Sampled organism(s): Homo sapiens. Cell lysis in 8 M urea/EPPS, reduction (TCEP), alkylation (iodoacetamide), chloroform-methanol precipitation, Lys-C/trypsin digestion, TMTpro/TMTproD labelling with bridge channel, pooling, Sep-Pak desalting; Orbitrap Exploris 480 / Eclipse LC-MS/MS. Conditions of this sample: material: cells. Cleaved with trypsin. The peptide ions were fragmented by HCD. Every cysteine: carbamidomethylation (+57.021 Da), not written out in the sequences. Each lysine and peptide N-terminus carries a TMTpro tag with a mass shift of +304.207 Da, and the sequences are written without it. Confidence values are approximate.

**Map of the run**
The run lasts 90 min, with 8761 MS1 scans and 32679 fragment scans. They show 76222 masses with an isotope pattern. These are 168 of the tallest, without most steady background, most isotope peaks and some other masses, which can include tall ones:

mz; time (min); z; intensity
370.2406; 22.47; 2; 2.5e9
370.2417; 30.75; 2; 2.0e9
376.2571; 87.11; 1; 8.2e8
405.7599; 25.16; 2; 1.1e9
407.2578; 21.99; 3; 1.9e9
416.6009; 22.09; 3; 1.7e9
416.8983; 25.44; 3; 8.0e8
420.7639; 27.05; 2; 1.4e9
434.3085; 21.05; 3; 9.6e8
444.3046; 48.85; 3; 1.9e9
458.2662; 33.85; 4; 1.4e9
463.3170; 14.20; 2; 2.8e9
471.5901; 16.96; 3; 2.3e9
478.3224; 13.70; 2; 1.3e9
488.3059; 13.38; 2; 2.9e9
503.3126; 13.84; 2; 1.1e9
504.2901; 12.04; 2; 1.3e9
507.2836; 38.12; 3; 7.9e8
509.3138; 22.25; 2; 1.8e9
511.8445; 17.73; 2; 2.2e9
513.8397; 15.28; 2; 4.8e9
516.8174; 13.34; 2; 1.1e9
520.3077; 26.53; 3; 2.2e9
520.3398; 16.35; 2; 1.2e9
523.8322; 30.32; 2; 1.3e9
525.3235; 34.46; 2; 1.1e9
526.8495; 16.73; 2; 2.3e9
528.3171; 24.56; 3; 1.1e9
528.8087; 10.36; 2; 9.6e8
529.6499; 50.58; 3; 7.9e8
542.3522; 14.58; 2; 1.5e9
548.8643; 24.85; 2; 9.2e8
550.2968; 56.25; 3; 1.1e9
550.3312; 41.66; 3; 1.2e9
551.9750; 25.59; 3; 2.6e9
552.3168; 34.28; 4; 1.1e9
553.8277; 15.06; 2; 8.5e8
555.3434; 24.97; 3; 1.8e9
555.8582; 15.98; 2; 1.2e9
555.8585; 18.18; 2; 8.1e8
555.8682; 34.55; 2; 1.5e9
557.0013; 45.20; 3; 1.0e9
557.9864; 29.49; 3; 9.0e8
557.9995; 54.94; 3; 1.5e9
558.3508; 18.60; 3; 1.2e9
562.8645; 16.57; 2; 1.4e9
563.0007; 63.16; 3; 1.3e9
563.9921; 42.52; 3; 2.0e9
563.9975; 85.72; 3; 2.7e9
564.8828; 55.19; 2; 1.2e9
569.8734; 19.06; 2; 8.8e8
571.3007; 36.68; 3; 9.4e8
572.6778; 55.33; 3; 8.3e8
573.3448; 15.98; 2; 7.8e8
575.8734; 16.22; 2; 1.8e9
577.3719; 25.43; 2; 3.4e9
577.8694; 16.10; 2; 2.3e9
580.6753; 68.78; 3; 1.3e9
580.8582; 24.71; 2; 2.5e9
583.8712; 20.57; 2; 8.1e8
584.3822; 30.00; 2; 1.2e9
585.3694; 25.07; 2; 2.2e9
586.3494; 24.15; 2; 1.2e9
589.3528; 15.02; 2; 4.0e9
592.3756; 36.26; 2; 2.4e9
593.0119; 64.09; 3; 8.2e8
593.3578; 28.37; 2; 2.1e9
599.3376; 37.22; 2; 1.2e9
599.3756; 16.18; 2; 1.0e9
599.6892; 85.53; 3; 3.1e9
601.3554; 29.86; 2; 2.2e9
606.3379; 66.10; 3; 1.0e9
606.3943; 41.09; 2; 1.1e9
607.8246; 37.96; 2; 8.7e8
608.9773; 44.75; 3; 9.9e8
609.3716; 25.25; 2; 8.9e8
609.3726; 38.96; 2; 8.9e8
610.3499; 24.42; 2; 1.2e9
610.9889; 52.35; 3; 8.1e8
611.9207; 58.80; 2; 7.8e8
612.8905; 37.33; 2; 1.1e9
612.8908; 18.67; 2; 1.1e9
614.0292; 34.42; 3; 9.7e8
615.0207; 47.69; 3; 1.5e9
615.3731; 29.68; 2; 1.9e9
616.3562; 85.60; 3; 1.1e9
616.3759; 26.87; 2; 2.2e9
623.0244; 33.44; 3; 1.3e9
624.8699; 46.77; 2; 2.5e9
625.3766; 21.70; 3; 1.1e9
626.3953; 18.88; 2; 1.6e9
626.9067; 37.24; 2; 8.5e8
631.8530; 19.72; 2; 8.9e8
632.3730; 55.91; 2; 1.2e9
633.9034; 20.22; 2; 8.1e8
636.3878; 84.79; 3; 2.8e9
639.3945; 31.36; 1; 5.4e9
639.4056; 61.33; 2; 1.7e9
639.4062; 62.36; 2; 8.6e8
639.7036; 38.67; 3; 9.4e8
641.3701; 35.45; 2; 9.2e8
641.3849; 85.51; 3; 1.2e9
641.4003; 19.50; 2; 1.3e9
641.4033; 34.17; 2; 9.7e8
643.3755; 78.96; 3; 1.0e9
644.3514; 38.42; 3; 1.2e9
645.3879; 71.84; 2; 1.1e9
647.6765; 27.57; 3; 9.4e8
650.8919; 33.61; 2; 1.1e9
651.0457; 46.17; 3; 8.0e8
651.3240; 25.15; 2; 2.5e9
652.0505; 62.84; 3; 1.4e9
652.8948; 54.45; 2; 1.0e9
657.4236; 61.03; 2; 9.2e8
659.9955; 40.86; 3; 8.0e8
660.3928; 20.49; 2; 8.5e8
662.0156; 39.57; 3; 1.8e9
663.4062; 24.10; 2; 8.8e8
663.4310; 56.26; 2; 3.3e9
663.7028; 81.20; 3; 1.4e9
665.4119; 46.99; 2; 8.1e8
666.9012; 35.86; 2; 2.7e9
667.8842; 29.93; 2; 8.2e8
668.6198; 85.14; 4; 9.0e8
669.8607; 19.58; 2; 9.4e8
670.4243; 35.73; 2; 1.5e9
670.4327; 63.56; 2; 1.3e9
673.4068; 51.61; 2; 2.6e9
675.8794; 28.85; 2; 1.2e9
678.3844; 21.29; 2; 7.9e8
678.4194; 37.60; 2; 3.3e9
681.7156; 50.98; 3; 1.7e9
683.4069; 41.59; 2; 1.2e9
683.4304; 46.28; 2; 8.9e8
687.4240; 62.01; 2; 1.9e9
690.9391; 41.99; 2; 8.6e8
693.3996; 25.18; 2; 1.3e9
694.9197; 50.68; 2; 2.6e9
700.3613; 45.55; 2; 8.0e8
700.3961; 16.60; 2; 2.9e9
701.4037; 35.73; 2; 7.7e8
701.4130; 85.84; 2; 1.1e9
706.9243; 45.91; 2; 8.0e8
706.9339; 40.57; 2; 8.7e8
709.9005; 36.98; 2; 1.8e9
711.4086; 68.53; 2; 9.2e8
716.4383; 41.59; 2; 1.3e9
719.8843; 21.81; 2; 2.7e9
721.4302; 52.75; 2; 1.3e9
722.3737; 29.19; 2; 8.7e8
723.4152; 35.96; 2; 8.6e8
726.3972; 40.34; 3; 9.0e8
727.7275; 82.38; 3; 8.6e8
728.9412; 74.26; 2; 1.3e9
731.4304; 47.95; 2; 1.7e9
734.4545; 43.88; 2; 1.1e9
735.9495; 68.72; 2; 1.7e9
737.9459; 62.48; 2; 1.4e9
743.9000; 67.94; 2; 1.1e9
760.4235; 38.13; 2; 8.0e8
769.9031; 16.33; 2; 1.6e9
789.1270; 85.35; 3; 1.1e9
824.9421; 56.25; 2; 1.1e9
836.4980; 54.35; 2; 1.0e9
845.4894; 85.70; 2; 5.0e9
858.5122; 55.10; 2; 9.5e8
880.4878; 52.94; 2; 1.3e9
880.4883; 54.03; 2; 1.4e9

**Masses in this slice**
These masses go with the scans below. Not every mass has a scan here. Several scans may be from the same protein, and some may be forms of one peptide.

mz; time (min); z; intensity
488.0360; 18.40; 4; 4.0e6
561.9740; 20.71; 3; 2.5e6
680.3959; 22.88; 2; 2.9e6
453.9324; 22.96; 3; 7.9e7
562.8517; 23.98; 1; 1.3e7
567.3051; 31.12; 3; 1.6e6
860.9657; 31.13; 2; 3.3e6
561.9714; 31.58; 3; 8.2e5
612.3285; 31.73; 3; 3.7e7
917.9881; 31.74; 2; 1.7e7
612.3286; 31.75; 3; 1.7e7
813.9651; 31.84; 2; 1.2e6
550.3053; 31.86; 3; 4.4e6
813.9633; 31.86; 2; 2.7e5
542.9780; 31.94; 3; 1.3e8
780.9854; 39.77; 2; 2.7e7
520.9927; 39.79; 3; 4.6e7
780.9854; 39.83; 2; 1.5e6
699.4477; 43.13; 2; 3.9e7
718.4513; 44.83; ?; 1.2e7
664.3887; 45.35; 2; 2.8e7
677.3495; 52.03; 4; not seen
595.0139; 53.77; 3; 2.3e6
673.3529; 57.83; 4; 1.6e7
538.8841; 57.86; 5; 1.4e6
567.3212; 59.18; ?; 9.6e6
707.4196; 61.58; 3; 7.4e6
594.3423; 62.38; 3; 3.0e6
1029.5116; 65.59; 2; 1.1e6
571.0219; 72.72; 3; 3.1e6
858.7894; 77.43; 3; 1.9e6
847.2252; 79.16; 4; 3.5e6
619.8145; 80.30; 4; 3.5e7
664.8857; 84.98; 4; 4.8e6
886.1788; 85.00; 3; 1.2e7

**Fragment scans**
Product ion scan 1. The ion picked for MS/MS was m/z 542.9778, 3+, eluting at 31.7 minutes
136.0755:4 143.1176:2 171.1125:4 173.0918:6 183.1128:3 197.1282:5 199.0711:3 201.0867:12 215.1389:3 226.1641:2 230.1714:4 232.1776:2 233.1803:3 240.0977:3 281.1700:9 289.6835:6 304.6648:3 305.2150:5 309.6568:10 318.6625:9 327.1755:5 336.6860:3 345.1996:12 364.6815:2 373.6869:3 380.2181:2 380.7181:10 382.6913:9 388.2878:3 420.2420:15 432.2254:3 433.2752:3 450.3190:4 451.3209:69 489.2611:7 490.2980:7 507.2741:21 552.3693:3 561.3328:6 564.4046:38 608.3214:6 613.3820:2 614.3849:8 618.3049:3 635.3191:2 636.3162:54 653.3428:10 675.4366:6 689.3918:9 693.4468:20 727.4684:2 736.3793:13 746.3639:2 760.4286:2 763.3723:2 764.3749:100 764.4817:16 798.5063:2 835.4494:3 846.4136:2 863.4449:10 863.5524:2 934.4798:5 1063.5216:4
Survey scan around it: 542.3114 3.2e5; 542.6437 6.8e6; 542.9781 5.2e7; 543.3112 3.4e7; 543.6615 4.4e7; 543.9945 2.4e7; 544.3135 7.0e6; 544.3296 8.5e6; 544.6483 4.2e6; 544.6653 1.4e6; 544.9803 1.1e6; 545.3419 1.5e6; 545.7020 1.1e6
Sequence: DSEQVAELK
Estimated confidence: high, 99%
Alternative assignments: nothing close
Peak identities: 143.1176 -> internal-VA-CO, 171.1125 -> internal-VA, 173.0918 -> internal-AE-CO, 201.0867 -> internal-AE, 226.1641 -> y1²⁺, 305.2150 -> cleaved tag, 420.2420 -> b1, 451.3209 -> y1, 489.2611 -> b2-H2O, 507.2741 -> b2, 564.4046 -> y2, 608.3214 -> a3, 618.3049 -> b3-H2O, 636.3162 -> b3, 675.4366 -> y3-H2O, 693.4468 -> y3, 736.3793 -> a4, 746.3639 -> b4-H2O, 764.3749 -> b4, 764.4817 -> y4, 835.4494 -> a5, 846.4136 -> b5-NH3, 863.4449 -> b5, 863.5524 -> y5, 934.4798 -> b6, 1063.5216 -> b7
Another precursor seems to contribute: ANAQAAALYK (3+), giving 490.2980 -> b2, 561.3328 -> b3, 614.3849 -> y2, 689.3918 -> b4, 727.4684 -> y3, 760.4286 -> b5, 798.5063 -> y4

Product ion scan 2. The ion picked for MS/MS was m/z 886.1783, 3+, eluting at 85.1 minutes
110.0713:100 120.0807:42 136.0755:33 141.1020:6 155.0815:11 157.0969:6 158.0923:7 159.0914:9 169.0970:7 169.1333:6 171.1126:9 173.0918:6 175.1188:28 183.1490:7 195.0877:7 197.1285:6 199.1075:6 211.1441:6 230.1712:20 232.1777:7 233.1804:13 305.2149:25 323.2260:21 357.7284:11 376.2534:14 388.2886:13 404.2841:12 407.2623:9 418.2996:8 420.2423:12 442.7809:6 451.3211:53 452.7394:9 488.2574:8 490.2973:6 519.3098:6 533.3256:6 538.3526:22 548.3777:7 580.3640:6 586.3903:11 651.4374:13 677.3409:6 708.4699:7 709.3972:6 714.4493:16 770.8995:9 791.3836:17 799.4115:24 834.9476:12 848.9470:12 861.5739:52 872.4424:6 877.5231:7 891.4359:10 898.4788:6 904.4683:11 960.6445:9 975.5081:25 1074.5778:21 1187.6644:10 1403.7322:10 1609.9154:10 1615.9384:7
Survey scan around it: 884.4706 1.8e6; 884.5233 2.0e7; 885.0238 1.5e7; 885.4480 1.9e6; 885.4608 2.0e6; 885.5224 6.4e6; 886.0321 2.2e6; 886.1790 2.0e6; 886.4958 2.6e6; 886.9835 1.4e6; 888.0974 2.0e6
Sequence: DQENLAVITDHGVVPLLSK
Estimated confidence: high, 99%
Alternative assignments: nothing close
Peak identities: 110.0713 -> imm H, 157.0969 -> internal-GV, 169.1333 -> internal-VP-CO, 171.1126 -> internal-AV, 183.1490 -> internal-PL-CO, 195.0877 -> internal-HG, 197.1285 -> internal-VP, 211.1441 -> internal-PL, 305.2149 -> cleaved tag, 420.2423 -> b1, 451.3211 -> y1, 538.3526 -> y2, 651.4374 -> y3, 677.3409 -> b3, 770.8995 -> b11²⁺, 791.3836 -> b4, 799.4115 -> b12²⁺, 848.9470 -> b13²⁺, 861.5739 -> y5, 898.4788 -> b14²⁺, 904.4683 -> b5, 960.6445 -> y6, 975.5081 -> b6, 1074.5778 -> b7, 1187.6644 -> b8, 1403.7322 -> b10

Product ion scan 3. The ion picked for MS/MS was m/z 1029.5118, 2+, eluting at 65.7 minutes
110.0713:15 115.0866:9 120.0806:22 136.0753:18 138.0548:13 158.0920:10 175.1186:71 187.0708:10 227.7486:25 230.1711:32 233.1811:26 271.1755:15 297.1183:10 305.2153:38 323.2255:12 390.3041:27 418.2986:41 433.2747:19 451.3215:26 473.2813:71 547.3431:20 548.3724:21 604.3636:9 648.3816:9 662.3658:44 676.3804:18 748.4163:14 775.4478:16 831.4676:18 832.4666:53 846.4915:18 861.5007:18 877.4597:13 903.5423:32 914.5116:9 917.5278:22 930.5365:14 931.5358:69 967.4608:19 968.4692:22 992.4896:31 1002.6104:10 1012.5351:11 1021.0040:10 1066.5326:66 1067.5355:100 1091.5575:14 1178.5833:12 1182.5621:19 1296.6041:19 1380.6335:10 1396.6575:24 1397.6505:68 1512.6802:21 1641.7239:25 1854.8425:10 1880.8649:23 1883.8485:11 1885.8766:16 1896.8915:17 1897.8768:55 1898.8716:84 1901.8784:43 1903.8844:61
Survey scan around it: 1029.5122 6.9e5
Sequence: LEDTNDVSFMEGGALR
Estimated confidence: high, 99%
Alternative assignments: nothing close
Peak identities: 120.0806 -> imm F, 158.0920 -> y1-NH3, 175.1186 -> y1, 271.1755 -> y2-NH3, 305.2153 -> cleaved tag, 390.3041 -> a1, 418.2986 -> b1, 473.2813 -> y5, 547.3431 -> b2, 662.3658 -> b3, 877.4597 -> b5, 967.4608 -> y9, 968.4692 -> y9+i, 992.4896 -> b6, 1021.0040 -> p-NH3²⁺, 1066.5326 -> y10, 1091.5575 -> b7, 1178.5833 -> b8, 1396.6575 -> y13

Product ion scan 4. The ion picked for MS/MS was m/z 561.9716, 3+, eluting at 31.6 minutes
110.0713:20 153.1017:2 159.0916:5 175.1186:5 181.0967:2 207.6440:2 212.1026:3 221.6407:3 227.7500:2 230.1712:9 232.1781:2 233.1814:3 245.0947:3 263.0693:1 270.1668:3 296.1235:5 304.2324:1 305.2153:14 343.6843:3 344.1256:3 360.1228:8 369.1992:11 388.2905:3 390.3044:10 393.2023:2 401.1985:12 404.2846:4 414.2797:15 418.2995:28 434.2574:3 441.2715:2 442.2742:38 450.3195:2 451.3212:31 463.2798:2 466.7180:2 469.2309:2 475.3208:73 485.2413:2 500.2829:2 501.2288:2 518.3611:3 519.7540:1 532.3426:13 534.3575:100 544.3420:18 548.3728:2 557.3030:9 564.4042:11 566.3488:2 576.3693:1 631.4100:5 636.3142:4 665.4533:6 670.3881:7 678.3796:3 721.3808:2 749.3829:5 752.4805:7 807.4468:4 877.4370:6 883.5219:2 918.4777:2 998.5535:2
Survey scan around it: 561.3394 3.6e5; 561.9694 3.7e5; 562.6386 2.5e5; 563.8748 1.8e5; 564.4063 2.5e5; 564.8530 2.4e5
Sequence: HPM[+15.9949]DMSTIK
Estimated confidence: high, 99%
Alternative assignments: nothing close
Peak identities: 110.0713 -> imm H, 221.6407 -> b1²⁺, 270.1668 -> b2²⁺, 305.2153 -> cleaved tag, 343.6843 -> b3²⁺, 360.1228 -> internal-PM[+15.9949]D, 401.1985 -> b4²⁺, 414.2797 -> a1, 442.2742 -> b1, 451.3212 -> y1, 466.7180 -> b5²⁺, 501.2288 -> b6-H2O²⁺, 564.4042 -> y2, 665.4533 -> y3, 752.4805 -> y4, 883.5219 -> y5, 998.5535 -> y6

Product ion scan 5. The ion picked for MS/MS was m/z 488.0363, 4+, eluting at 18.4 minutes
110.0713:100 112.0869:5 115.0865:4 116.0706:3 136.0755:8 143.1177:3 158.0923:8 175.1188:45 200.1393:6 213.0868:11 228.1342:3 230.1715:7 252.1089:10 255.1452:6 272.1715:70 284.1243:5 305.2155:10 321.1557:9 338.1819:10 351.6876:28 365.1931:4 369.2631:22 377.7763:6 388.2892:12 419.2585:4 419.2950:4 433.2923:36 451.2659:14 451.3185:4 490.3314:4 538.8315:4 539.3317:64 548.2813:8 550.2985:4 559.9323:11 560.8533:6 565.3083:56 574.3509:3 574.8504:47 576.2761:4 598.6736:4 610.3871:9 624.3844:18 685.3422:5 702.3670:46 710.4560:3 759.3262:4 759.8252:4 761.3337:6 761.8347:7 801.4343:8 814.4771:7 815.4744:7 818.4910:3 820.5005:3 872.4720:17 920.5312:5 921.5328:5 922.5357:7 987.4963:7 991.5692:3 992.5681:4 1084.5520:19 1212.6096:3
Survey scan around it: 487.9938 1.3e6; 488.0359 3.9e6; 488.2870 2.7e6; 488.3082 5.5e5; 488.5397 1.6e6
Sequence: KQPDAVHNIYR
Estimated confidence: high, 99%
Alternative assignments: nothing close
Peak identities: 110.0713 -> imm H, 112.0869 -> imm R-NH3, 136.0755 -> imm Y, 158.0923 -> y1-NH3, 175.1188 -> y1, 200.1393 -> internal-NI-CO, 213.0868 -> internal-PD, 228.1342 -> internal-NI, 252.1089 -> internal-HN, 284.1243 -> internal-PDA, 305.2155 -> cleaved tag, 321.1557 -> y2-NH3, 338.1819 -> y2, 351.6876 -> y5²⁺, 365.1931 -> internal-HNI, 369.2631 -> b1²⁺, 433.2923 -> b2²⁺, 451.2659 -> y3, 539.3317 -> b4²⁺, 548.2813 -> y4-NH3, 565.3083 -> y4, 574.8504 -> b5²⁺, 624.3844 -> b6²⁺, 685.3422 -> y5-NH3, 702.3670 -> y5, 801.4343 -> y6, 872.4720 -> y7, 987.4963 -> y8, 1084.5520 -> y9, 1212.6096 -> y10

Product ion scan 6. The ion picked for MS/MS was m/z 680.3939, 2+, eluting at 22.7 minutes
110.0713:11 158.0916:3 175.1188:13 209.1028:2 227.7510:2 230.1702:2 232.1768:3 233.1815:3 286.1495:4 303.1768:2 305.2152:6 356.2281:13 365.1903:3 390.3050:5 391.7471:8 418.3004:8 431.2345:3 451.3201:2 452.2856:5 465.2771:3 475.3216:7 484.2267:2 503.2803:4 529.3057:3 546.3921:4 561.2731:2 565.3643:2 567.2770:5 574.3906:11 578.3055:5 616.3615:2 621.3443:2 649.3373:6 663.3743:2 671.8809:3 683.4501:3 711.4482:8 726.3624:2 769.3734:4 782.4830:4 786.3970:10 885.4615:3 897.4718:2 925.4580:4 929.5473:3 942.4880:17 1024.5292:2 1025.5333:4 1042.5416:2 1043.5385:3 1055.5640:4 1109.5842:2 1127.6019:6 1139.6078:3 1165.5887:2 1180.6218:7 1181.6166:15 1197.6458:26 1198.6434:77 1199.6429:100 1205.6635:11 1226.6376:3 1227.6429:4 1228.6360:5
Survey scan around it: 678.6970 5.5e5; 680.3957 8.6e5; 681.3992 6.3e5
Sequence: IGVHAFQQR
Estimated confidence: high, 99%
Alternative assignments: nothing close
Peak identities: 110.0713 -> imm H, 158.0916 -> y1-NH3, 175.1188 -> y1, 286.1495 -> y2-NH3, 303.1768 -> y2, 305.2152 -> cleaved tag, 356.2281 -> b4²⁺, 365.1903 -> internal-GVHA, 390.3050 -> a1, 391.7471 -> b5²⁺, 418.3004 -> b1, 431.2345 -> y3, 465.2771 -> b6²⁺, 475.3216 -> b2, 484.2267 -> internal-HAFQ, 529.3057 -> b7²⁺, 546.3921 -> a3, 561.2731 -> y4-NH3, 574.3906 -> b3, 578.3055 -> y4, 649.3373 -> y5, 671.8809 -> p-NH3²⁺, 683.4501 -> a4, 711.4482 -> b4, 769.3734 -> y6-NH3, 782.4830 -> b5, 786.3970 -> y6, 885.4615 -> y7, 925.4580 -> y8-NH3, 929.5473 -> b6, 942.4880 -> y8

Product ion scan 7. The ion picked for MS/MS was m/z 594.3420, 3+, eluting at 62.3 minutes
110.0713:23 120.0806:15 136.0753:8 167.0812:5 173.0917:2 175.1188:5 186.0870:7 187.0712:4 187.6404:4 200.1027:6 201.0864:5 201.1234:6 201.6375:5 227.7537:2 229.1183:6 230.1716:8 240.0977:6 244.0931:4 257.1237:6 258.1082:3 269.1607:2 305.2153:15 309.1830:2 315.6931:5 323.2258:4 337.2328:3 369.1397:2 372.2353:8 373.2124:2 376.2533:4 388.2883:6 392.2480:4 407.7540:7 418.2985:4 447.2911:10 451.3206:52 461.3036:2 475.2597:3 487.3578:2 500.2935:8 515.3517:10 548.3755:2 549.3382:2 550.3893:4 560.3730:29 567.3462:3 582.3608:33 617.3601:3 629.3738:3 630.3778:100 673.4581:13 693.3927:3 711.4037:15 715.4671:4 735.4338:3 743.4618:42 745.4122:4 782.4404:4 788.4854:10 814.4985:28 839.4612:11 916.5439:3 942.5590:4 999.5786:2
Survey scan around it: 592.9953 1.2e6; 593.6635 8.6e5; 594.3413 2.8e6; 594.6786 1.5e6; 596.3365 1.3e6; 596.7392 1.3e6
Sequence: PLDLAQGAEMK
Estimated confidence: high, 99%
Alternative assignments: nothing close
Peak identities: 173.0917 -> internal-AE-CO, 186.0870 -> internal-QG, 200.1027 -> internal-AQ, 201.0864 -> internal-AE, 201.1234 -> internal-LD-CO, 229.1183 -> internal-LD, 240.0977 -> internal-GAE-H2O, 257.1237 -> internal-AQG, 258.1082 -> internal-GAE, 305.2153 -> cleaved tag, 451.3206 -> y1, 475.2597 -> y6-H2O²⁺, 487.3578 -> a2, 515.3517 -> b2, 582.3608 -> y2, 630.3778 -> b3, 693.3927 -> y3-H2O, 711.4037 -> y3, 715.4671 -> a4, 743.4618 -> b4, 782.4404 -> y4, 814.4985 -> b5, 839.4612 -> y5, 942.5590 -> b6, 999.5786 -> b7

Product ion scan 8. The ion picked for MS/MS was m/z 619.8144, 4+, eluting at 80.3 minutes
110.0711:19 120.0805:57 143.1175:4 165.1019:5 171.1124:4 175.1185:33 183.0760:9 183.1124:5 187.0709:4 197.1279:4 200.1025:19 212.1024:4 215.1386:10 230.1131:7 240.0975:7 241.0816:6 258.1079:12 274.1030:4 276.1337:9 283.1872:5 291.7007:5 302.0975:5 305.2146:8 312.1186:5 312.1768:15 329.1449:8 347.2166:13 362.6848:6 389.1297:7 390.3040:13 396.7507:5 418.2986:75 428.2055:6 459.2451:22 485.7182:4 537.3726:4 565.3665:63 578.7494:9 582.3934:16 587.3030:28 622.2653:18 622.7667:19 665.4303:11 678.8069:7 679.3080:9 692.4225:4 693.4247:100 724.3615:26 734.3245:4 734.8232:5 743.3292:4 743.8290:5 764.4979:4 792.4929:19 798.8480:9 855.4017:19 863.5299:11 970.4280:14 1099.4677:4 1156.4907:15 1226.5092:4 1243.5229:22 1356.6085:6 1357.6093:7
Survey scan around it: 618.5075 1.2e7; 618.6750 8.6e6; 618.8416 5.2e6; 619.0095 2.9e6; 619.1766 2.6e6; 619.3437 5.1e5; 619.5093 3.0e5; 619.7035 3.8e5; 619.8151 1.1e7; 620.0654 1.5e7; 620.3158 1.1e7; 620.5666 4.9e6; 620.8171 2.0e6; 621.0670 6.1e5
Sequence: IFQVAQELSGEDMHQFHR
Estimated confidence: high, 99%
Alternative assignments: nothing close
Peak identities: 110.0711 -> imm H, 120.0805 -> imm F, 143.1175 -> internal-VA-CO, 171.1124 -> internal-VA, 175.1185 -> y1, 187.0709 -> internal-GE, 200.1025 -> internal-AQ, 230.1131 -> internal-QE-CO, 240.0975 -> internal-QE-H2O, 258.1079 -> internal-QE, 274.1030 -> internal-SGE, 276.1337 -> internal-FQ, 302.0975 -> internal-GED, 305.2146 -> cleaved tag, 312.1768 -> y2, 329.1449 -> internal-AQE, 362.6848 -> y5²⁺, 389.1297 -> internal-SGED, 390.3040 -> a1, 418.2986 -> b1, 428.2055 -> y6²⁺, 459.2451 -> y3, 485.7182 -> y7²⁺, 537.3726 -> a2, 565.3665 -> b2, 578.7494 -> y9²⁺, 587.3030 -> y4, 622.2653 -> y10²⁺, 622.7667 -> y10²⁺+i, 665.4303 -> a3, 678.8069 -> y11²⁺, 679.3080 -> y11²⁺+i, 693.4247 -> b3, 724.3615 -> y5, 734.3245 -> y12-H2O²⁺, 734.8232 -> y12-H2O²⁺+i, 743.3292 -> y12²⁺, 743.8290 -> y12²⁺+i, 764.4979 -> a4, 792.4929 -> b4, 798.8480 -> y13-NH3²⁺, 855.4017 -> y6, 863.5299 -> b5, 970.4280 -> y7, 1099.4677 -> y8, 1156.4907 -> y9, 1243.5229 -> y10, 1356.6085 -> y11, 1357.6093 -> y11+i

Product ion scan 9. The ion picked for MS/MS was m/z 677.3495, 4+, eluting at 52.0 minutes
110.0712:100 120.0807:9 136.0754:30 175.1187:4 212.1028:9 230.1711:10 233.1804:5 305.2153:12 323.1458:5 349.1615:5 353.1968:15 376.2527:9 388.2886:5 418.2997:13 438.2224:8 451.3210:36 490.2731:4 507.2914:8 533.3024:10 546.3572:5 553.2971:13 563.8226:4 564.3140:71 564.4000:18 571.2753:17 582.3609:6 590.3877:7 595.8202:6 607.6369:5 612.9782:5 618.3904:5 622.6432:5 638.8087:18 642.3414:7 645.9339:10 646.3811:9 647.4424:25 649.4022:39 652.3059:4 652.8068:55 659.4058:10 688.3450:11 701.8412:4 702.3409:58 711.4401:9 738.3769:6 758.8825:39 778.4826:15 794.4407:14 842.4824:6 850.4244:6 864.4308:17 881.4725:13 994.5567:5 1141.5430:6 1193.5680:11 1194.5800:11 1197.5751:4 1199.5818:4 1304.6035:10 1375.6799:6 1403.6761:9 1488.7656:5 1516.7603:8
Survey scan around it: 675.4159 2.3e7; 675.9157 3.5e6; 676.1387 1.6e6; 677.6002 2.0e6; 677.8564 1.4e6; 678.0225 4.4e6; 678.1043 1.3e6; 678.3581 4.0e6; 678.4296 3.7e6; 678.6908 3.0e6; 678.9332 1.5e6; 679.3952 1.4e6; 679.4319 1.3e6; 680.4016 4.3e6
Sequence: REDESYGYVLPNHMM[+15.9949]LK
Estimated confidence: fairly high, 90%
Alternative assignments: REDESYGYVLPNHM[+15.9949]MLK [very low, 5%]
Positional isomers that this scan does not fully resolve.
Peak identities (best match): 110.0712 -> imm H, 136.0754 -> imm Y, 212.1028 -> internal-PN, 305.2153 -> cleaved tag, 349.1615 -> internal-PNH, 353.1968 -> b3²⁺, 451.3210 -> y1, 490.2731 -> y5²⁺, 563.8226 -> y7-CH4SO²⁺, 564.4000 -> y2, 571.2753 -> b7²⁺, 595.8202 -> y7²⁺, 647.4424 -> y3-CH4SO, 652.8068 -> b8²⁺, 702.3409 -> b9²⁺, 711.4401 -> y3, 758.8825 -> b10²⁺, 778.4826 -> y4-CH4SO, 842.4824 -> y4, 864.4308 -> b12²⁺, 1141.5430 -> b7, 1304.6035 -> b8, 1375.6799 -> a9, 1403.6761 -> b9, 1488.7656 -> a10, 1516.7603 -> b10

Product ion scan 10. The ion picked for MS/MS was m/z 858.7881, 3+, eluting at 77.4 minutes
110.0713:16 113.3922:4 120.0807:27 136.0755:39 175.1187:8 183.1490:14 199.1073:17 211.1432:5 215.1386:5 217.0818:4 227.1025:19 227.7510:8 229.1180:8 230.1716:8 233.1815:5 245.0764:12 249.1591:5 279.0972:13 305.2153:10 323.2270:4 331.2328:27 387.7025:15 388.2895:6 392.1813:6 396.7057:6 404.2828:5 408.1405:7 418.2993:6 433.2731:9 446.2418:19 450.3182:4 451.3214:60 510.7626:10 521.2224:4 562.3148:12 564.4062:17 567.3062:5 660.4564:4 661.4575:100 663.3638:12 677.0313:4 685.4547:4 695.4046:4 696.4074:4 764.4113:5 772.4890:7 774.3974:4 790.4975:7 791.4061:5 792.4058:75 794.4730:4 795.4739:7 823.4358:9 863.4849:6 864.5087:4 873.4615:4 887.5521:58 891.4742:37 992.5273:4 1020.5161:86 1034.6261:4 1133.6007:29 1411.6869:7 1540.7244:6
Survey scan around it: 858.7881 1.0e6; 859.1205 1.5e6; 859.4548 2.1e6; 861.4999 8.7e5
Sequence: QETEVELYN[+0.9840]EFPEPIK
Estimated confidence: high, 98%
Alternative assignments: nothing close
Peak identities: 120.0807 -> imm F, 136.0755 -> imm Y, 183.1490 -> internal-PI-CO, 199.1073 -> internal-PE-CO, 211.1432 -> internal-PI, 217.0818 -> internal-N[+0.9840]E-CO, 227.1025 -> internal-PE, 229.1180 -> internal-EV, 245.0764 -> internal-N[+0.9840]E, 279.0972 -> internal-YN[+0.9840], 305.2153 -> cleaved tag, 331.2328 -> y3²⁺, 392.1813 -> internal-LYN[+0.9840], 408.1405 -> internal-YN[+0.9840]E, 433.2731 -> b1, 451.3214 -> y1, 521.2224 -> internal-ELYN[+0.9840], 562.3148 -> b2, 564.4062 -> y2, 661.4575 -> y3, 663.3638 -> b3, 764.4113 -> a4, 772.4890 -> y4-H2O, 774.3974 -> b4-H2O, 790.4975 -> y4, 792.4058 -> b4, 863.4849 -> a5, 873.4615 -> b5-H2O, 887.5521 -> y5, 891.4742 -> b5, 992.5273 -> a6, 1020.5161 -> b6, 1034.6261 -> y6, 1133.6007 -> b7, 1411.6869 -> b9, 1540.7244 -> b10

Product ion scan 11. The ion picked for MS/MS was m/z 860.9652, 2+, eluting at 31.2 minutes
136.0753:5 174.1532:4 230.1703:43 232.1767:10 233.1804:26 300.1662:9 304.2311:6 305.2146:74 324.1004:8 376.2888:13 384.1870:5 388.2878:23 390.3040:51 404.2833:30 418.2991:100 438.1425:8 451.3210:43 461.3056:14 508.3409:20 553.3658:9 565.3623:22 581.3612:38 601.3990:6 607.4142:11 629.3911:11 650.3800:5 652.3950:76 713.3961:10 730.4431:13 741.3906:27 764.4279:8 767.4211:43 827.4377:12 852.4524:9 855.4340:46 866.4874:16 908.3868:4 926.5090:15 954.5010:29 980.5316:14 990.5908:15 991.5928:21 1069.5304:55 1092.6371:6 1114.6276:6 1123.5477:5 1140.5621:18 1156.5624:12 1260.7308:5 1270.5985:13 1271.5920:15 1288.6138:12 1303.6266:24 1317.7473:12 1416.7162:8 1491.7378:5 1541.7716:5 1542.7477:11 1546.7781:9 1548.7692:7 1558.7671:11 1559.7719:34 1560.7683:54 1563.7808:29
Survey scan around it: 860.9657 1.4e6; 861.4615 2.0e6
Sequence: LYCNVDSNK
Estimated confidence: high, 99%
Alternative assignments: nothing close
Peak identities: 136.0753 -> imm Y, 305.2146 -> cleaved tag, 324.1004 -> internal-YC, 390.3040 -> a1, 418.2991 -> b1, 438.1425 -> internal-YCN, 451.3210 -> y1, 553.3658 -> a2, 565.3623 -> y2, 581.3612 -> b2, 652.3950 -> y3, 713.3961 -> a3, 741.3906 -> b3, 767.4211 -> y4, 827.4377 -> a4, 852.4524 -> p-NH3²⁺, 855.4340 -> b4, 866.4874 -> y5, 926.5090 -> a5, 954.5010 -> b5, 980.5316 -> y6, 1069.5304 -> b6, 1140.5621 -> y7, 1156.5624 -> b7, 1270.5985 -> b8, 1271.5920 -> b8+i, 1303.6266 -> y8

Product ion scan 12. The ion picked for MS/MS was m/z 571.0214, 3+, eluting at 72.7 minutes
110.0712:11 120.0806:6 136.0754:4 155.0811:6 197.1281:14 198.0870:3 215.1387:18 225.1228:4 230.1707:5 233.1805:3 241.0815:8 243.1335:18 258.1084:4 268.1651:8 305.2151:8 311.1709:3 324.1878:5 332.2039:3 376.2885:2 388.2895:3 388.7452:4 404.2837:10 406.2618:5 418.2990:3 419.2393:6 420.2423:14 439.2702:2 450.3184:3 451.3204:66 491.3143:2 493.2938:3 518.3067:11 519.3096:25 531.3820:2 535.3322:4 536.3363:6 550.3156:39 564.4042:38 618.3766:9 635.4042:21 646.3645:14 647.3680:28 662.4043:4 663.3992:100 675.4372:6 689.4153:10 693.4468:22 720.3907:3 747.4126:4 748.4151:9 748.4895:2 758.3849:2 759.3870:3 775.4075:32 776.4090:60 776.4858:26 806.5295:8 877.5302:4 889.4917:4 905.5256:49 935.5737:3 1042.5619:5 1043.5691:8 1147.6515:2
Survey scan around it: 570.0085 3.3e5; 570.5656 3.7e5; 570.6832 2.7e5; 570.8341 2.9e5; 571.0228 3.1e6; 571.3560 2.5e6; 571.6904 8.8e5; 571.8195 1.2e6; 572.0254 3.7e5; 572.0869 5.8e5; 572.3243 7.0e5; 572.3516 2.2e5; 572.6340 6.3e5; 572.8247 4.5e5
Sequence: TSGIIEIEIK
Estimated confidence: high, 99%
Alternative assignments: nothing close
Peak identities: 215.1387 -> internal-IE-CO, 225.1228 -> internal-IE-H2O, 243.1335 -> internal-IE, 305.2151 -> cleaved tag, 406.2618 -> b1, 451.3204 -> y1, 493.2938 -> b2, 550.3156 -> b3, 564.4042 -> y2, 635.4042 -> a4, 663.3992 -> b4, 675.4372 -> y3-H2O, 693.4468 -> y3, 748.4895 -> a5, 776.4858 -> b5, 806.5295 -> y4, 877.5302 -> a6, 905.5256 -> b6, 935.5737 -> y5, 1147.6515 -> b8

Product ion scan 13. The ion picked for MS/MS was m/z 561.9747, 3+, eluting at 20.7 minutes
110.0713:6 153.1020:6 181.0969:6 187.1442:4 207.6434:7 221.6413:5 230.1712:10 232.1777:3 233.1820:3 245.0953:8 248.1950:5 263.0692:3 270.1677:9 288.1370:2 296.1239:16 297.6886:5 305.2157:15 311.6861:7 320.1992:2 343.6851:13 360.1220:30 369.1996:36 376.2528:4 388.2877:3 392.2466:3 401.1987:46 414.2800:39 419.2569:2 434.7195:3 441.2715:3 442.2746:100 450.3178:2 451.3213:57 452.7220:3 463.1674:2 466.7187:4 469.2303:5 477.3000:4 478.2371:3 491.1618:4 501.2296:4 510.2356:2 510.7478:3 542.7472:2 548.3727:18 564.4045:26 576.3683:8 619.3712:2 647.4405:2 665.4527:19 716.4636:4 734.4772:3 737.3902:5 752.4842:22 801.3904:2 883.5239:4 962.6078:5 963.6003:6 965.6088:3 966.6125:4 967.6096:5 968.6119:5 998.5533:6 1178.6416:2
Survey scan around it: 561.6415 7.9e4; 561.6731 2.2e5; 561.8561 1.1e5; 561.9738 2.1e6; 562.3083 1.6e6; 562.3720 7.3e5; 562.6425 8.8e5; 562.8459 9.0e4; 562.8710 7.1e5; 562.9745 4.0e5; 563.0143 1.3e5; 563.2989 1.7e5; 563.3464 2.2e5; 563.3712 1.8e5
Same precursor as scan 4, but 11 min earlier. Recurring here: scan 4's b4²⁺, b5²⁺, y1, y2, y3, y4, y5 and y6.
Sequence: HPM[+15.9949]DMSTIK
Estimated confidence: high, 99%
Alternative assignments: nothing close
Peak identities: 110.0713 -> imm H, 221.6413 -> b1²⁺, 245.0953 -> internal-PM[+15.9949], 263.0692 -> internal-M[+15.9949]D, 270.1677 -> b2²⁺, 305.2157 -> cleaved tag, 343.6851 -> b3²⁺, 360.1220 -> internal-PM[+15.9949]D, 401.1987 -> b4²⁺, 414.2800 -> a1, 442.2746 -> b1, 451.3213 -> y1, 466.7187 -> b5²⁺, 491.1618 -> internal-PM[+15.9949]DM, 501.2296 -> b6-H2O²⁺, 510.2356 -> b6²⁺, 564.4045 -> y2, 647.4405 -> y3-H2O, 665.4527 -> y3, 734.4772 -> y4-H2O, 737.3902 -> b4-CH4SO, 752.4842 -> y4, 801.3904 -> b4, 883.5239 -> y5, 998.5533 -> y6, 1178.6416 -> y8-CH4SO

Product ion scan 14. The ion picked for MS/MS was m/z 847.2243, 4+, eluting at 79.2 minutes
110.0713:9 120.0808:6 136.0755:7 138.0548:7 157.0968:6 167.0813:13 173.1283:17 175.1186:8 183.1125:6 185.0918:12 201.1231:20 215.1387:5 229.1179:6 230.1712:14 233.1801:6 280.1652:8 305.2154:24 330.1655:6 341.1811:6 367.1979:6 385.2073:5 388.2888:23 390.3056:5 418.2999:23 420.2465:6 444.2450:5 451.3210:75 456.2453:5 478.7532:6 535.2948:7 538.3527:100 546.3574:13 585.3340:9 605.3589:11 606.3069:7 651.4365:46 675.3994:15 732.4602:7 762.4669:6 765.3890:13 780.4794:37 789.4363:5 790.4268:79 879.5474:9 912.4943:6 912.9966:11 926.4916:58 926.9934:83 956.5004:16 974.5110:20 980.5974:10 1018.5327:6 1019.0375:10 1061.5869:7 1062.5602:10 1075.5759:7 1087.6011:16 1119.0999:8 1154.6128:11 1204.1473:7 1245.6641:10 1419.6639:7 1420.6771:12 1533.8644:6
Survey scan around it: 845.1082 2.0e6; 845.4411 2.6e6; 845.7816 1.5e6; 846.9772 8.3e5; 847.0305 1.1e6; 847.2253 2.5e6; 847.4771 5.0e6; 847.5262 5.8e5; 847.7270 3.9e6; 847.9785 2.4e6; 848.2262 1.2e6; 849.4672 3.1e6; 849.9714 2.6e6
Sequence: IQEDPSLCGDKPSISAVTVELSK
Estimated confidence: high, 99%
Alternative assignments: nothing close
Peak identities: 157.0968 -> internal-PS-CO, 167.0813 -> internal-PS-H2O, 173.1283 -> internal-SL-CO, 183.1125 -> internal-SL-H2O, 185.0918 -> internal-PS, 201.1231 -> internal-SL, 229.1179 -> internal-VE, 305.2154 -> cleaved tag, 330.1655 -> internal-TVE, 385.2073 -> internal-PSIS, 390.3056 -> a1, 418.2999 -> b1, 451.3210 -> y1, 456.2453 -> internal-PSISA, 538.3527 -> y2, 546.3574 -> b2, 605.3589 -> internal-GDK, 651.4365 -> y3, 675.3994 -> b3, 762.4669 -> y4-H2O, 765.3890 -> internal-CGDK, 780.4794 -> y4, 790.4268 -> b4, 879.5474 -> y5, 926.4916 -> b11²⁺, 926.9934 -> b11²⁺+i, 956.5004 -> b6-H2O, 974.5110 -> b6, 980.5974 -> y6, 1018.5327 -> b13²⁺, 1019.0375 -> b13²⁺+i, 1087.6011 -> b7, 1245.6641 -> b18-NH3²⁺, 1419.6639 -> b10, 1420.6771 -> b10+i

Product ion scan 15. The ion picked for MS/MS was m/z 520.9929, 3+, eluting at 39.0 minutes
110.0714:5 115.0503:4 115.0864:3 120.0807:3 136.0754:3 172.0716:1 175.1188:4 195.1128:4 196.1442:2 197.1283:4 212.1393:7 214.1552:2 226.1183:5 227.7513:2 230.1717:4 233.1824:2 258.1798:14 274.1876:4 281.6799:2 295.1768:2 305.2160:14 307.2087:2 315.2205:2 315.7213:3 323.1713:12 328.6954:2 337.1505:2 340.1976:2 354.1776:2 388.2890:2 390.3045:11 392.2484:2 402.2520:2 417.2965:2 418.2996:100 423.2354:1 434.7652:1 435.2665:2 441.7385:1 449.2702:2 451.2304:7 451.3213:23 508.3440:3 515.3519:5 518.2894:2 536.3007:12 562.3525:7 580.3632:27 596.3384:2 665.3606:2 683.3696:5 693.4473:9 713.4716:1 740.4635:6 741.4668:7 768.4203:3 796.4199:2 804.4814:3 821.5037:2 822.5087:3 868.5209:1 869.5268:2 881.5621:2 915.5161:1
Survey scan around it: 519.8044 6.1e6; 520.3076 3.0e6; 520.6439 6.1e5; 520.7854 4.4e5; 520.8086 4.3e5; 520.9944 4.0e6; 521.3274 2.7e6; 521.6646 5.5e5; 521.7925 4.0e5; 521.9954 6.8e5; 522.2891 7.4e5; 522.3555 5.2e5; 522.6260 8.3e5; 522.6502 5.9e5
Sequence: LPPQQIEK
Estimated confidence: high, 99%
Alternative assignments: nothing close
Peak identities: 195.1128 -> internal-PP, 226.1183 -> internal-PQ, 281.6799 -> y2-H2O²⁺, 305.2160 -> cleaved tag, 323.1713 -> internal-PPQ, 354.1776 -> internal-PQQ, 390.3045 -> a1, 402.2520 -> y4-H2O²⁺, 418.2996 -> b1, 451.2304 -> internal-PPQQ, 451.3213 -> y1, 515.3519 -> b2, 562.3525 -> y2-H2O, 580.3632 -> y2, 693.4473 -> y3, 740.4635 -> b4, 804.4814 -> y4-NH3, 821.5037 -> y4, 868.5209 -> b5

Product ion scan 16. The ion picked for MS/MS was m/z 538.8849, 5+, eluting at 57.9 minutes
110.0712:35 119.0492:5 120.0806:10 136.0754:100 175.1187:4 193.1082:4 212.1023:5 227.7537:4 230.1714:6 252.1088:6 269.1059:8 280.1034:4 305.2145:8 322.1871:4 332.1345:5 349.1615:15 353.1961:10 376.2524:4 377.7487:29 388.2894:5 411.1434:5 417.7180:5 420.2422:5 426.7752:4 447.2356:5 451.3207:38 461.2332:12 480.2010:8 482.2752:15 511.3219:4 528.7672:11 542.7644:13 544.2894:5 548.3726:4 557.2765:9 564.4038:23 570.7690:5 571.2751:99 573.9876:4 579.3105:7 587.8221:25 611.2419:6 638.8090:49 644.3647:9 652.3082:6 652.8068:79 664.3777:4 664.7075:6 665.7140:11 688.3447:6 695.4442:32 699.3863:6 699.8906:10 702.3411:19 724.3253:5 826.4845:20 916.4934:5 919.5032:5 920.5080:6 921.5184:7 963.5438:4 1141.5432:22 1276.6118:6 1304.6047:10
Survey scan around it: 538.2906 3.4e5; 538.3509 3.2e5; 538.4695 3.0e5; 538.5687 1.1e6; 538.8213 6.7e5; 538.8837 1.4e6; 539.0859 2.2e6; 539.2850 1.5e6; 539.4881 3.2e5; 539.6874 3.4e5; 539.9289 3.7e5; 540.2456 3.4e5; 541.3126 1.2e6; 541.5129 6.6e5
Compared with scan 9, this peptide measures about 15.98 Da lighter. Shared peaks include scan 9's b3²⁺, b7, b7²⁺, b8, b8²⁺, b9²⁺, y1 and y2. Moved by the same mass, divided by the ion's charge: scan 9's y3 to 695.4442, y4 to 826.4845, y5²⁺ to 482.2752, y7²⁺ to 587.8221.
Sequence: REDESYGYVLPNHMMLK
Estimated confidence: high, 99%
Alternative assignments: nothing close
Peak identities: 110.0712 -> imm H, 136.0754 -> imm Y, 212.1023 -> internal-PN, 252.1088 -> internal-NH, 269.1059 -> internal-HM, 305.2145 -> cleaved tag, 349.1615 -> internal-PNH, 353.1961 -> b3²⁺, 417.7180 -> b4²⁺, 451.3207 -> y1, 461.2332 -> b5²⁺, 480.2010 -> internal-PNHM, 482.2752 -> y5²⁺, 542.7644 -> b6²⁺, 564.4038 -> y2, 571.2751 -> b7²⁺, 579.3105 -> y7-NH3²⁺, 587.8221 -> y7²⁺, 611.2419 -> internal-PNHMM, 644.3647 -> y8²⁺, 652.8068 -> b8²⁺, 695.4442 -> y3, 702.3411 -> b9²⁺, 724.3253 -> internal-PNHMML, 826.4845 -> y4, 963.5438 -> y5, 1141.5432 -> b7, 1276.6118 -> a8, 1304.6047 -> b8

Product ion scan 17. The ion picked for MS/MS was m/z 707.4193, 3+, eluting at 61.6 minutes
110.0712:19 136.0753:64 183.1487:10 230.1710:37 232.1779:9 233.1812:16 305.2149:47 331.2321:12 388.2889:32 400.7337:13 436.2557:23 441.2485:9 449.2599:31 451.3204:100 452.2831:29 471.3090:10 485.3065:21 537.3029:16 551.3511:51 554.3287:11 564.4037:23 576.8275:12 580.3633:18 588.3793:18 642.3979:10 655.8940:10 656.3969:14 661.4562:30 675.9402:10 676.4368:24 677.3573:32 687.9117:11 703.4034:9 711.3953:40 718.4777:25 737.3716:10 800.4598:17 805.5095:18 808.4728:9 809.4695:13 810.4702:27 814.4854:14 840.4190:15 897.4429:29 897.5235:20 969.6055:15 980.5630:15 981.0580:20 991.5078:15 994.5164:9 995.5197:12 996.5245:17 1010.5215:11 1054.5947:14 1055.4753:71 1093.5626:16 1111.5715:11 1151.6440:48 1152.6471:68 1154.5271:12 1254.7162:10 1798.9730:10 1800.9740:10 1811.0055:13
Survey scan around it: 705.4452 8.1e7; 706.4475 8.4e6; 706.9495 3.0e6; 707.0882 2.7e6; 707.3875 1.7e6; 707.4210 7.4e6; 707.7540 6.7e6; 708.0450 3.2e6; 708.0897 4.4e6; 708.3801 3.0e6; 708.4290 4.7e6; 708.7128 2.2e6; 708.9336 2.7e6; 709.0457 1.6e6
Sequence: MTKPPFVMEK
Estimated confidence: high, 99%
Alternative assignments: nothing close
Peak identities: 305.2149 -> cleaved tag, 436.2557 -> b1, 441.2485 -> internal-PPFV, 451.3204 -> y1, 485.3065 -> b3²⁺, 537.3029 -> b2, 580.3633 -> y2, 655.8940 -> b6²⁺, 656.3969 -> b6²⁺+i, 810.4702 -> y4, 969.6055 -> b3, 1054.5947 -> y6, 1151.6440 -> y7, 1152.6471 -> y7+i

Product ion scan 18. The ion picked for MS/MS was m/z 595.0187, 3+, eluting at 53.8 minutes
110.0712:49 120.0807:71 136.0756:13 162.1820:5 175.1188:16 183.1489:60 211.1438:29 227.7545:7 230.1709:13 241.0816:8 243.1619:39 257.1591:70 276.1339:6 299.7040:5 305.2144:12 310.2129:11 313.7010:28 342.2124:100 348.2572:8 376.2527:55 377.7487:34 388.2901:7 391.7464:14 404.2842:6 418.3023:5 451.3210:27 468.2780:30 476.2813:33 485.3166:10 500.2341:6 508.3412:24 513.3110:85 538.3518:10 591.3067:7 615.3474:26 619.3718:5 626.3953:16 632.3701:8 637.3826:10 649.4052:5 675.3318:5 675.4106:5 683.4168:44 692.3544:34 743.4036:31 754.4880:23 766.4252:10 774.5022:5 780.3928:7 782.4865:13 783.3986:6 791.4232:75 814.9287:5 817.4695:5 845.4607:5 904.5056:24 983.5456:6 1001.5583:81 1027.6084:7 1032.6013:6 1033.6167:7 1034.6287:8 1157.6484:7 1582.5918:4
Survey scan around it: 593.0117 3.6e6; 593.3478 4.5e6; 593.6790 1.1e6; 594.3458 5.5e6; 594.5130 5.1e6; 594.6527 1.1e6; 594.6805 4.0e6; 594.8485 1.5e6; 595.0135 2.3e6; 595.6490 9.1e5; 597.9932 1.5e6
Sequence: AHLGVPIVTDSTLR
Estimated confidence: high, 99%
Alternative assignments: nothing close
Peak identities: 110.0712 -> imm H, 175.1188 -> y1, 183.1489 -> internal-PI-CO, 211.1438 -> internal-PI, 257.1591 -> b2²⁺, 305.2144 -> cleaved tag, 310.2129 -> internal-VPI, 313.7010 -> b3²⁺, 342.2124 -> b4²⁺, 348.2572 -> a1, 376.2527 -> b1, 391.7464 -> b5²⁺, 476.2813 -> y4, 485.3166 -> a2, 513.3110 -> b2, 591.3067 -> y5, 626.3953 -> b3, 675.3318 -> y6-NH3, 683.4168 -> b4, 692.3544 -> y6, 754.4880 -> a5, 782.4865 -> b5, 791.4232 -> y7, 904.5056 -> y8, 983.5456 -> y9-H2O, 1001.5583 -> y9, 1157.6484 -> y11

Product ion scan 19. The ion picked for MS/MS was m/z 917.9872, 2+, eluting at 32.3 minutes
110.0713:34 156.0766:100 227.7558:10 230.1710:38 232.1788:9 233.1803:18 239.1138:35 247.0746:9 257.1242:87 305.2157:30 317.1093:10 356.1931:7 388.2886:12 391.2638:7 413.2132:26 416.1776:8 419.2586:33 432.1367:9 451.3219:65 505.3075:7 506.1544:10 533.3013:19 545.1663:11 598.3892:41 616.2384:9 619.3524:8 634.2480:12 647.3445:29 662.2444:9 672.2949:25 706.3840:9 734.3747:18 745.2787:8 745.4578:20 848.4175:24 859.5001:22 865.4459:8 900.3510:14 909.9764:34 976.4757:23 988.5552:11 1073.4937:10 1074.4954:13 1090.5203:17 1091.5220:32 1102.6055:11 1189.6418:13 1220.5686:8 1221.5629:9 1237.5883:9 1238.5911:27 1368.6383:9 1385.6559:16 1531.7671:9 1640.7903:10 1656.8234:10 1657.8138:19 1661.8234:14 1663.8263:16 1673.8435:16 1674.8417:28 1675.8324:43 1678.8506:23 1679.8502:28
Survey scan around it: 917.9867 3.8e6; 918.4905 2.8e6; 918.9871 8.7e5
Sequence: NNNSNQNFFK
Estimated confidence: high, 99%
Alternative assignments: nothing close
Peak identities: 305.2157 -> cleaved tag, 391.2638 -> a1, 419.2586 -> b1, 451.3219 -> y1, 505.3075 -> a2, 533.3013 -> b2, 598.3892 -> y2, 619.3524 -> a3, 647.3445 -> b3, 706.3840 -> a4, 734.3747 -> b4, 745.4578 -> y3, 848.4175 -> b5, 859.5001 -> y4, 976.4757 -> b6, 1073.4937 -> b7-NH3, 1074.4954 -> b7-NH3+i, 1090.5203 -> b7, 1220.5686 -> b8-NH3, 1221.5629 -> b8-NH3+i, 1237.5883 -> b8

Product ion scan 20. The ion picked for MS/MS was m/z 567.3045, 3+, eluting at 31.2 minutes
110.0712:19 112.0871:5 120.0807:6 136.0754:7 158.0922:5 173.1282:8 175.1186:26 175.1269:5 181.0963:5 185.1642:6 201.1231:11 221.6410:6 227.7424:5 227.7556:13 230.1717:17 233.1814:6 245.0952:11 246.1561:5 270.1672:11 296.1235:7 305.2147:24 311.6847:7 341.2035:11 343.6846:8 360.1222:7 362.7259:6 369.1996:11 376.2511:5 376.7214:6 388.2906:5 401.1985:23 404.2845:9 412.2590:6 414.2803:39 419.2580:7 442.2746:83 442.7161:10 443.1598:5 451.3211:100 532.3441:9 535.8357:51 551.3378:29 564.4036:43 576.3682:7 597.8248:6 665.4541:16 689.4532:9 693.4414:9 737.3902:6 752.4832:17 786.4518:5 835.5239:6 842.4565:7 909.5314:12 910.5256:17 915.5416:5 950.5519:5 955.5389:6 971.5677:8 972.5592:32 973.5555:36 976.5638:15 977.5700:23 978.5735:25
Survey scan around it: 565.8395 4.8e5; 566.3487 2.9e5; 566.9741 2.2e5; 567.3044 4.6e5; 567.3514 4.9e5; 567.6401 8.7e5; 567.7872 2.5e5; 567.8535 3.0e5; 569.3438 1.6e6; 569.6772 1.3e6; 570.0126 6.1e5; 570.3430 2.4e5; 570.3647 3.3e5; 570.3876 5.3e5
Compared with scan 13, this peptide measures about 15.99 Da heavier. Shared peaks include scan 13's b1²⁺, b2²⁺, b3²⁺, b4²⁺, y1, y2, y3 and y4.
Sequence: HPM[+15.9949]DM[+15.9949]STIK
Estimated confidence: high, 99%
Alternative assignments: nothing close
Peak identities: 110.0712 -> imm H, 221.6410 -> b1²⁺, 270.1672 -> b2²⁺, 305.2147 -> cleaved tag, 343.6846 -> b3²⁺, 360.1222 -> internal-PM[+15.9949]D, 401.1985 -> b4²⁺, 414.2803 -> a1, 442.2746 -> b1, 451.3211 -> y1, 564.4036 -> y2, 665.4541 -> y3, 737.3902 -> b4-CH4SO, 752.4832 -> y4, 835.5239 -> y5-CH4SO, 950.5519 -> y6-CH4SO

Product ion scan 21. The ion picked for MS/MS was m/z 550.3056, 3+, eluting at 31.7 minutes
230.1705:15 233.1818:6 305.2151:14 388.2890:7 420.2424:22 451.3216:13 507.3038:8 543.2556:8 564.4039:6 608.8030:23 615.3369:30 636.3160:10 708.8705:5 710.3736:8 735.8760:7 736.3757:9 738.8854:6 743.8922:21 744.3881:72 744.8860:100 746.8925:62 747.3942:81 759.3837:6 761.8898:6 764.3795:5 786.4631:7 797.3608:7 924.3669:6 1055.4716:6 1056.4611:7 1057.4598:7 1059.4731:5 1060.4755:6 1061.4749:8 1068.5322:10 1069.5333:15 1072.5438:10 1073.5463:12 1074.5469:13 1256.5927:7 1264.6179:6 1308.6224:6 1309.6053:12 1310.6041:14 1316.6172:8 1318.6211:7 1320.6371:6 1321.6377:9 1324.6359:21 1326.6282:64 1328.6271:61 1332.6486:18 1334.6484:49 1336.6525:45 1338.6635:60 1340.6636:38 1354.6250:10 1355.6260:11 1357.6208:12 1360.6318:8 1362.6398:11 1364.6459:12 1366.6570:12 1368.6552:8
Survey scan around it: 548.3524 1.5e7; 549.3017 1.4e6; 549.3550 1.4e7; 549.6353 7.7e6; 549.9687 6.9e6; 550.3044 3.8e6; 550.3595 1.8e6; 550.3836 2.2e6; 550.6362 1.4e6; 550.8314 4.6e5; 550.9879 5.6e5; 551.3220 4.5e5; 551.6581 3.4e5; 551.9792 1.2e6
Sequence: DSEQVAELK plus a sodium ion in place of a proton (+21.982 Da), site not determined
Estimated confidence: low, 40%
Alternative assignments: something unlisted [low, 60%]
Peak identities: 305.2151 -> cleaved tag, 420.2424 -> b1, 451.3216 -> y1, 507.3038 -> y6²⁺, 564.4039 -> y2, 615.3369 -> y8²⁺, 636.3160 -> b3, 736.3757 -> a4, 764.3795 -> b4, 786.4631 -> y4

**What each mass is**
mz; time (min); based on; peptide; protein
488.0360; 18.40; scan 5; KQPDAVHNIYR; OSBPL1A
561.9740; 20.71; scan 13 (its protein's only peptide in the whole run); HPM[+15.9949]DMSTIK; BRD4 (rests on one peptide)
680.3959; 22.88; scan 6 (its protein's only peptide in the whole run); IGVHAFQQR; ISG15 (rests on one peptide)
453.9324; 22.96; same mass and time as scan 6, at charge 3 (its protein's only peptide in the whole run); IGVHAFQQR; ISG15 (rests on one peptide)
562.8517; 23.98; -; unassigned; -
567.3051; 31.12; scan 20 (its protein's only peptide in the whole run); HPM[+15.9949]DM[+15.9949]STIK; BRD4 (rests on one peptide)
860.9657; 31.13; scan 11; LYCNVDSNK; EXOSC10
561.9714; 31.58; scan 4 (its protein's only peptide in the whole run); HPM[+15.9949]DMSTIK; BRD4 (rests on one peptide)
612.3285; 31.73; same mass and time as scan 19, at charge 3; NNNSNQNFFK; USO1
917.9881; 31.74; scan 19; NNNSNQNFFK; USO1
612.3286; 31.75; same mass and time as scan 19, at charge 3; NNNSNQNFFK; USO1
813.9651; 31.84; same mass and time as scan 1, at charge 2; DSEQVAELK; USO1
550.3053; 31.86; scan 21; DSEQVAELK with a sodium ion in place of a proton (+21.982 Da); the site is not settled (only a guess); USO1, if the peptide is right
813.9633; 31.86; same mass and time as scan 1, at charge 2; DSEQVAELK; USO1
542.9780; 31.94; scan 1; DSEQVAELK; USO1
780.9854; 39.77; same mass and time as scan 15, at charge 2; LPPQQIEK; CAPZB
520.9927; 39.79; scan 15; LPPQQIEK; CAPZB
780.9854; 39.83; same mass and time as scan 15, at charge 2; LPPQQIEK; CAPZB
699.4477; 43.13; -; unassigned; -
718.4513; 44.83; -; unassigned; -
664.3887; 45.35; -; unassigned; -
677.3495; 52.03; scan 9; REDESYGYVLPNHMM[+15.9949]LK (site uncertain); EXOSC10
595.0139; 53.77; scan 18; AHLGVPIVTDSTLR; STXBP1
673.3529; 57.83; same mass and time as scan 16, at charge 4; REDESYGYVLPNHMMLK; EXOSC10
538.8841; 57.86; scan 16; REDESYGYVLPNHMMLK; EXOSC10
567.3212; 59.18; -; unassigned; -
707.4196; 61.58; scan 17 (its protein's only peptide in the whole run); MTKPPFVMEK; MAP3K20 (rests on one peptide)
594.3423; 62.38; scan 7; PLDLAQGAEMK; OSBPL1A
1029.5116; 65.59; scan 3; LEDTNDVSFMEGGALR; CNNM2
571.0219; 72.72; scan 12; TSGIIEIEIK; CNNM2
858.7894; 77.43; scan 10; QETEVELYN[+0.9840]EFPEPIK; RAB7A
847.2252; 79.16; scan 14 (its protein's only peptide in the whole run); IQEDPSLCGDKPSISAVTVELSK; COMMD9 (rests on one peptide)
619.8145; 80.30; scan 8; IFQVAQELSGEDMHQFHR; TSNAX
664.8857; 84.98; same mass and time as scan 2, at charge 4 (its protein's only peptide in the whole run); DQENLAVITDHGVVPLLSK; ODAD2 (rests on one peptide)
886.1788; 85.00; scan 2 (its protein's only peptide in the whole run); DQENLAVITDHGVVPLLSK; ODAD2 (rests on one peptide)

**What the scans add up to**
- Scans 1 and 19: 2 peptides of General vesicular transport factor p115 (USO1, O60763). These scans cover residues 242-251 and 783-791 of its 962 residues. Scan 21 may belong here too.
- Scans 3 and 12: 2 peptides of Metal transporter CNNM2 (CNNM2, Q9H8M5). These scans cover residues 79-94 and 169-178 of its 875 residues.
- Scans 5 and 7: 2 peptides of Oxysterol-binding protein-related protein 1 (OSBPL1A, Q9BXW6). These scans cover residues 212-222 and 268-278 of its 950 residues.
- Scans 9, 11 and 16: 2 peptides of Exosome complex component 10 (EXOSC10, Q01780). These scans cover residues 409-417 and 523-539 of its 885 residues.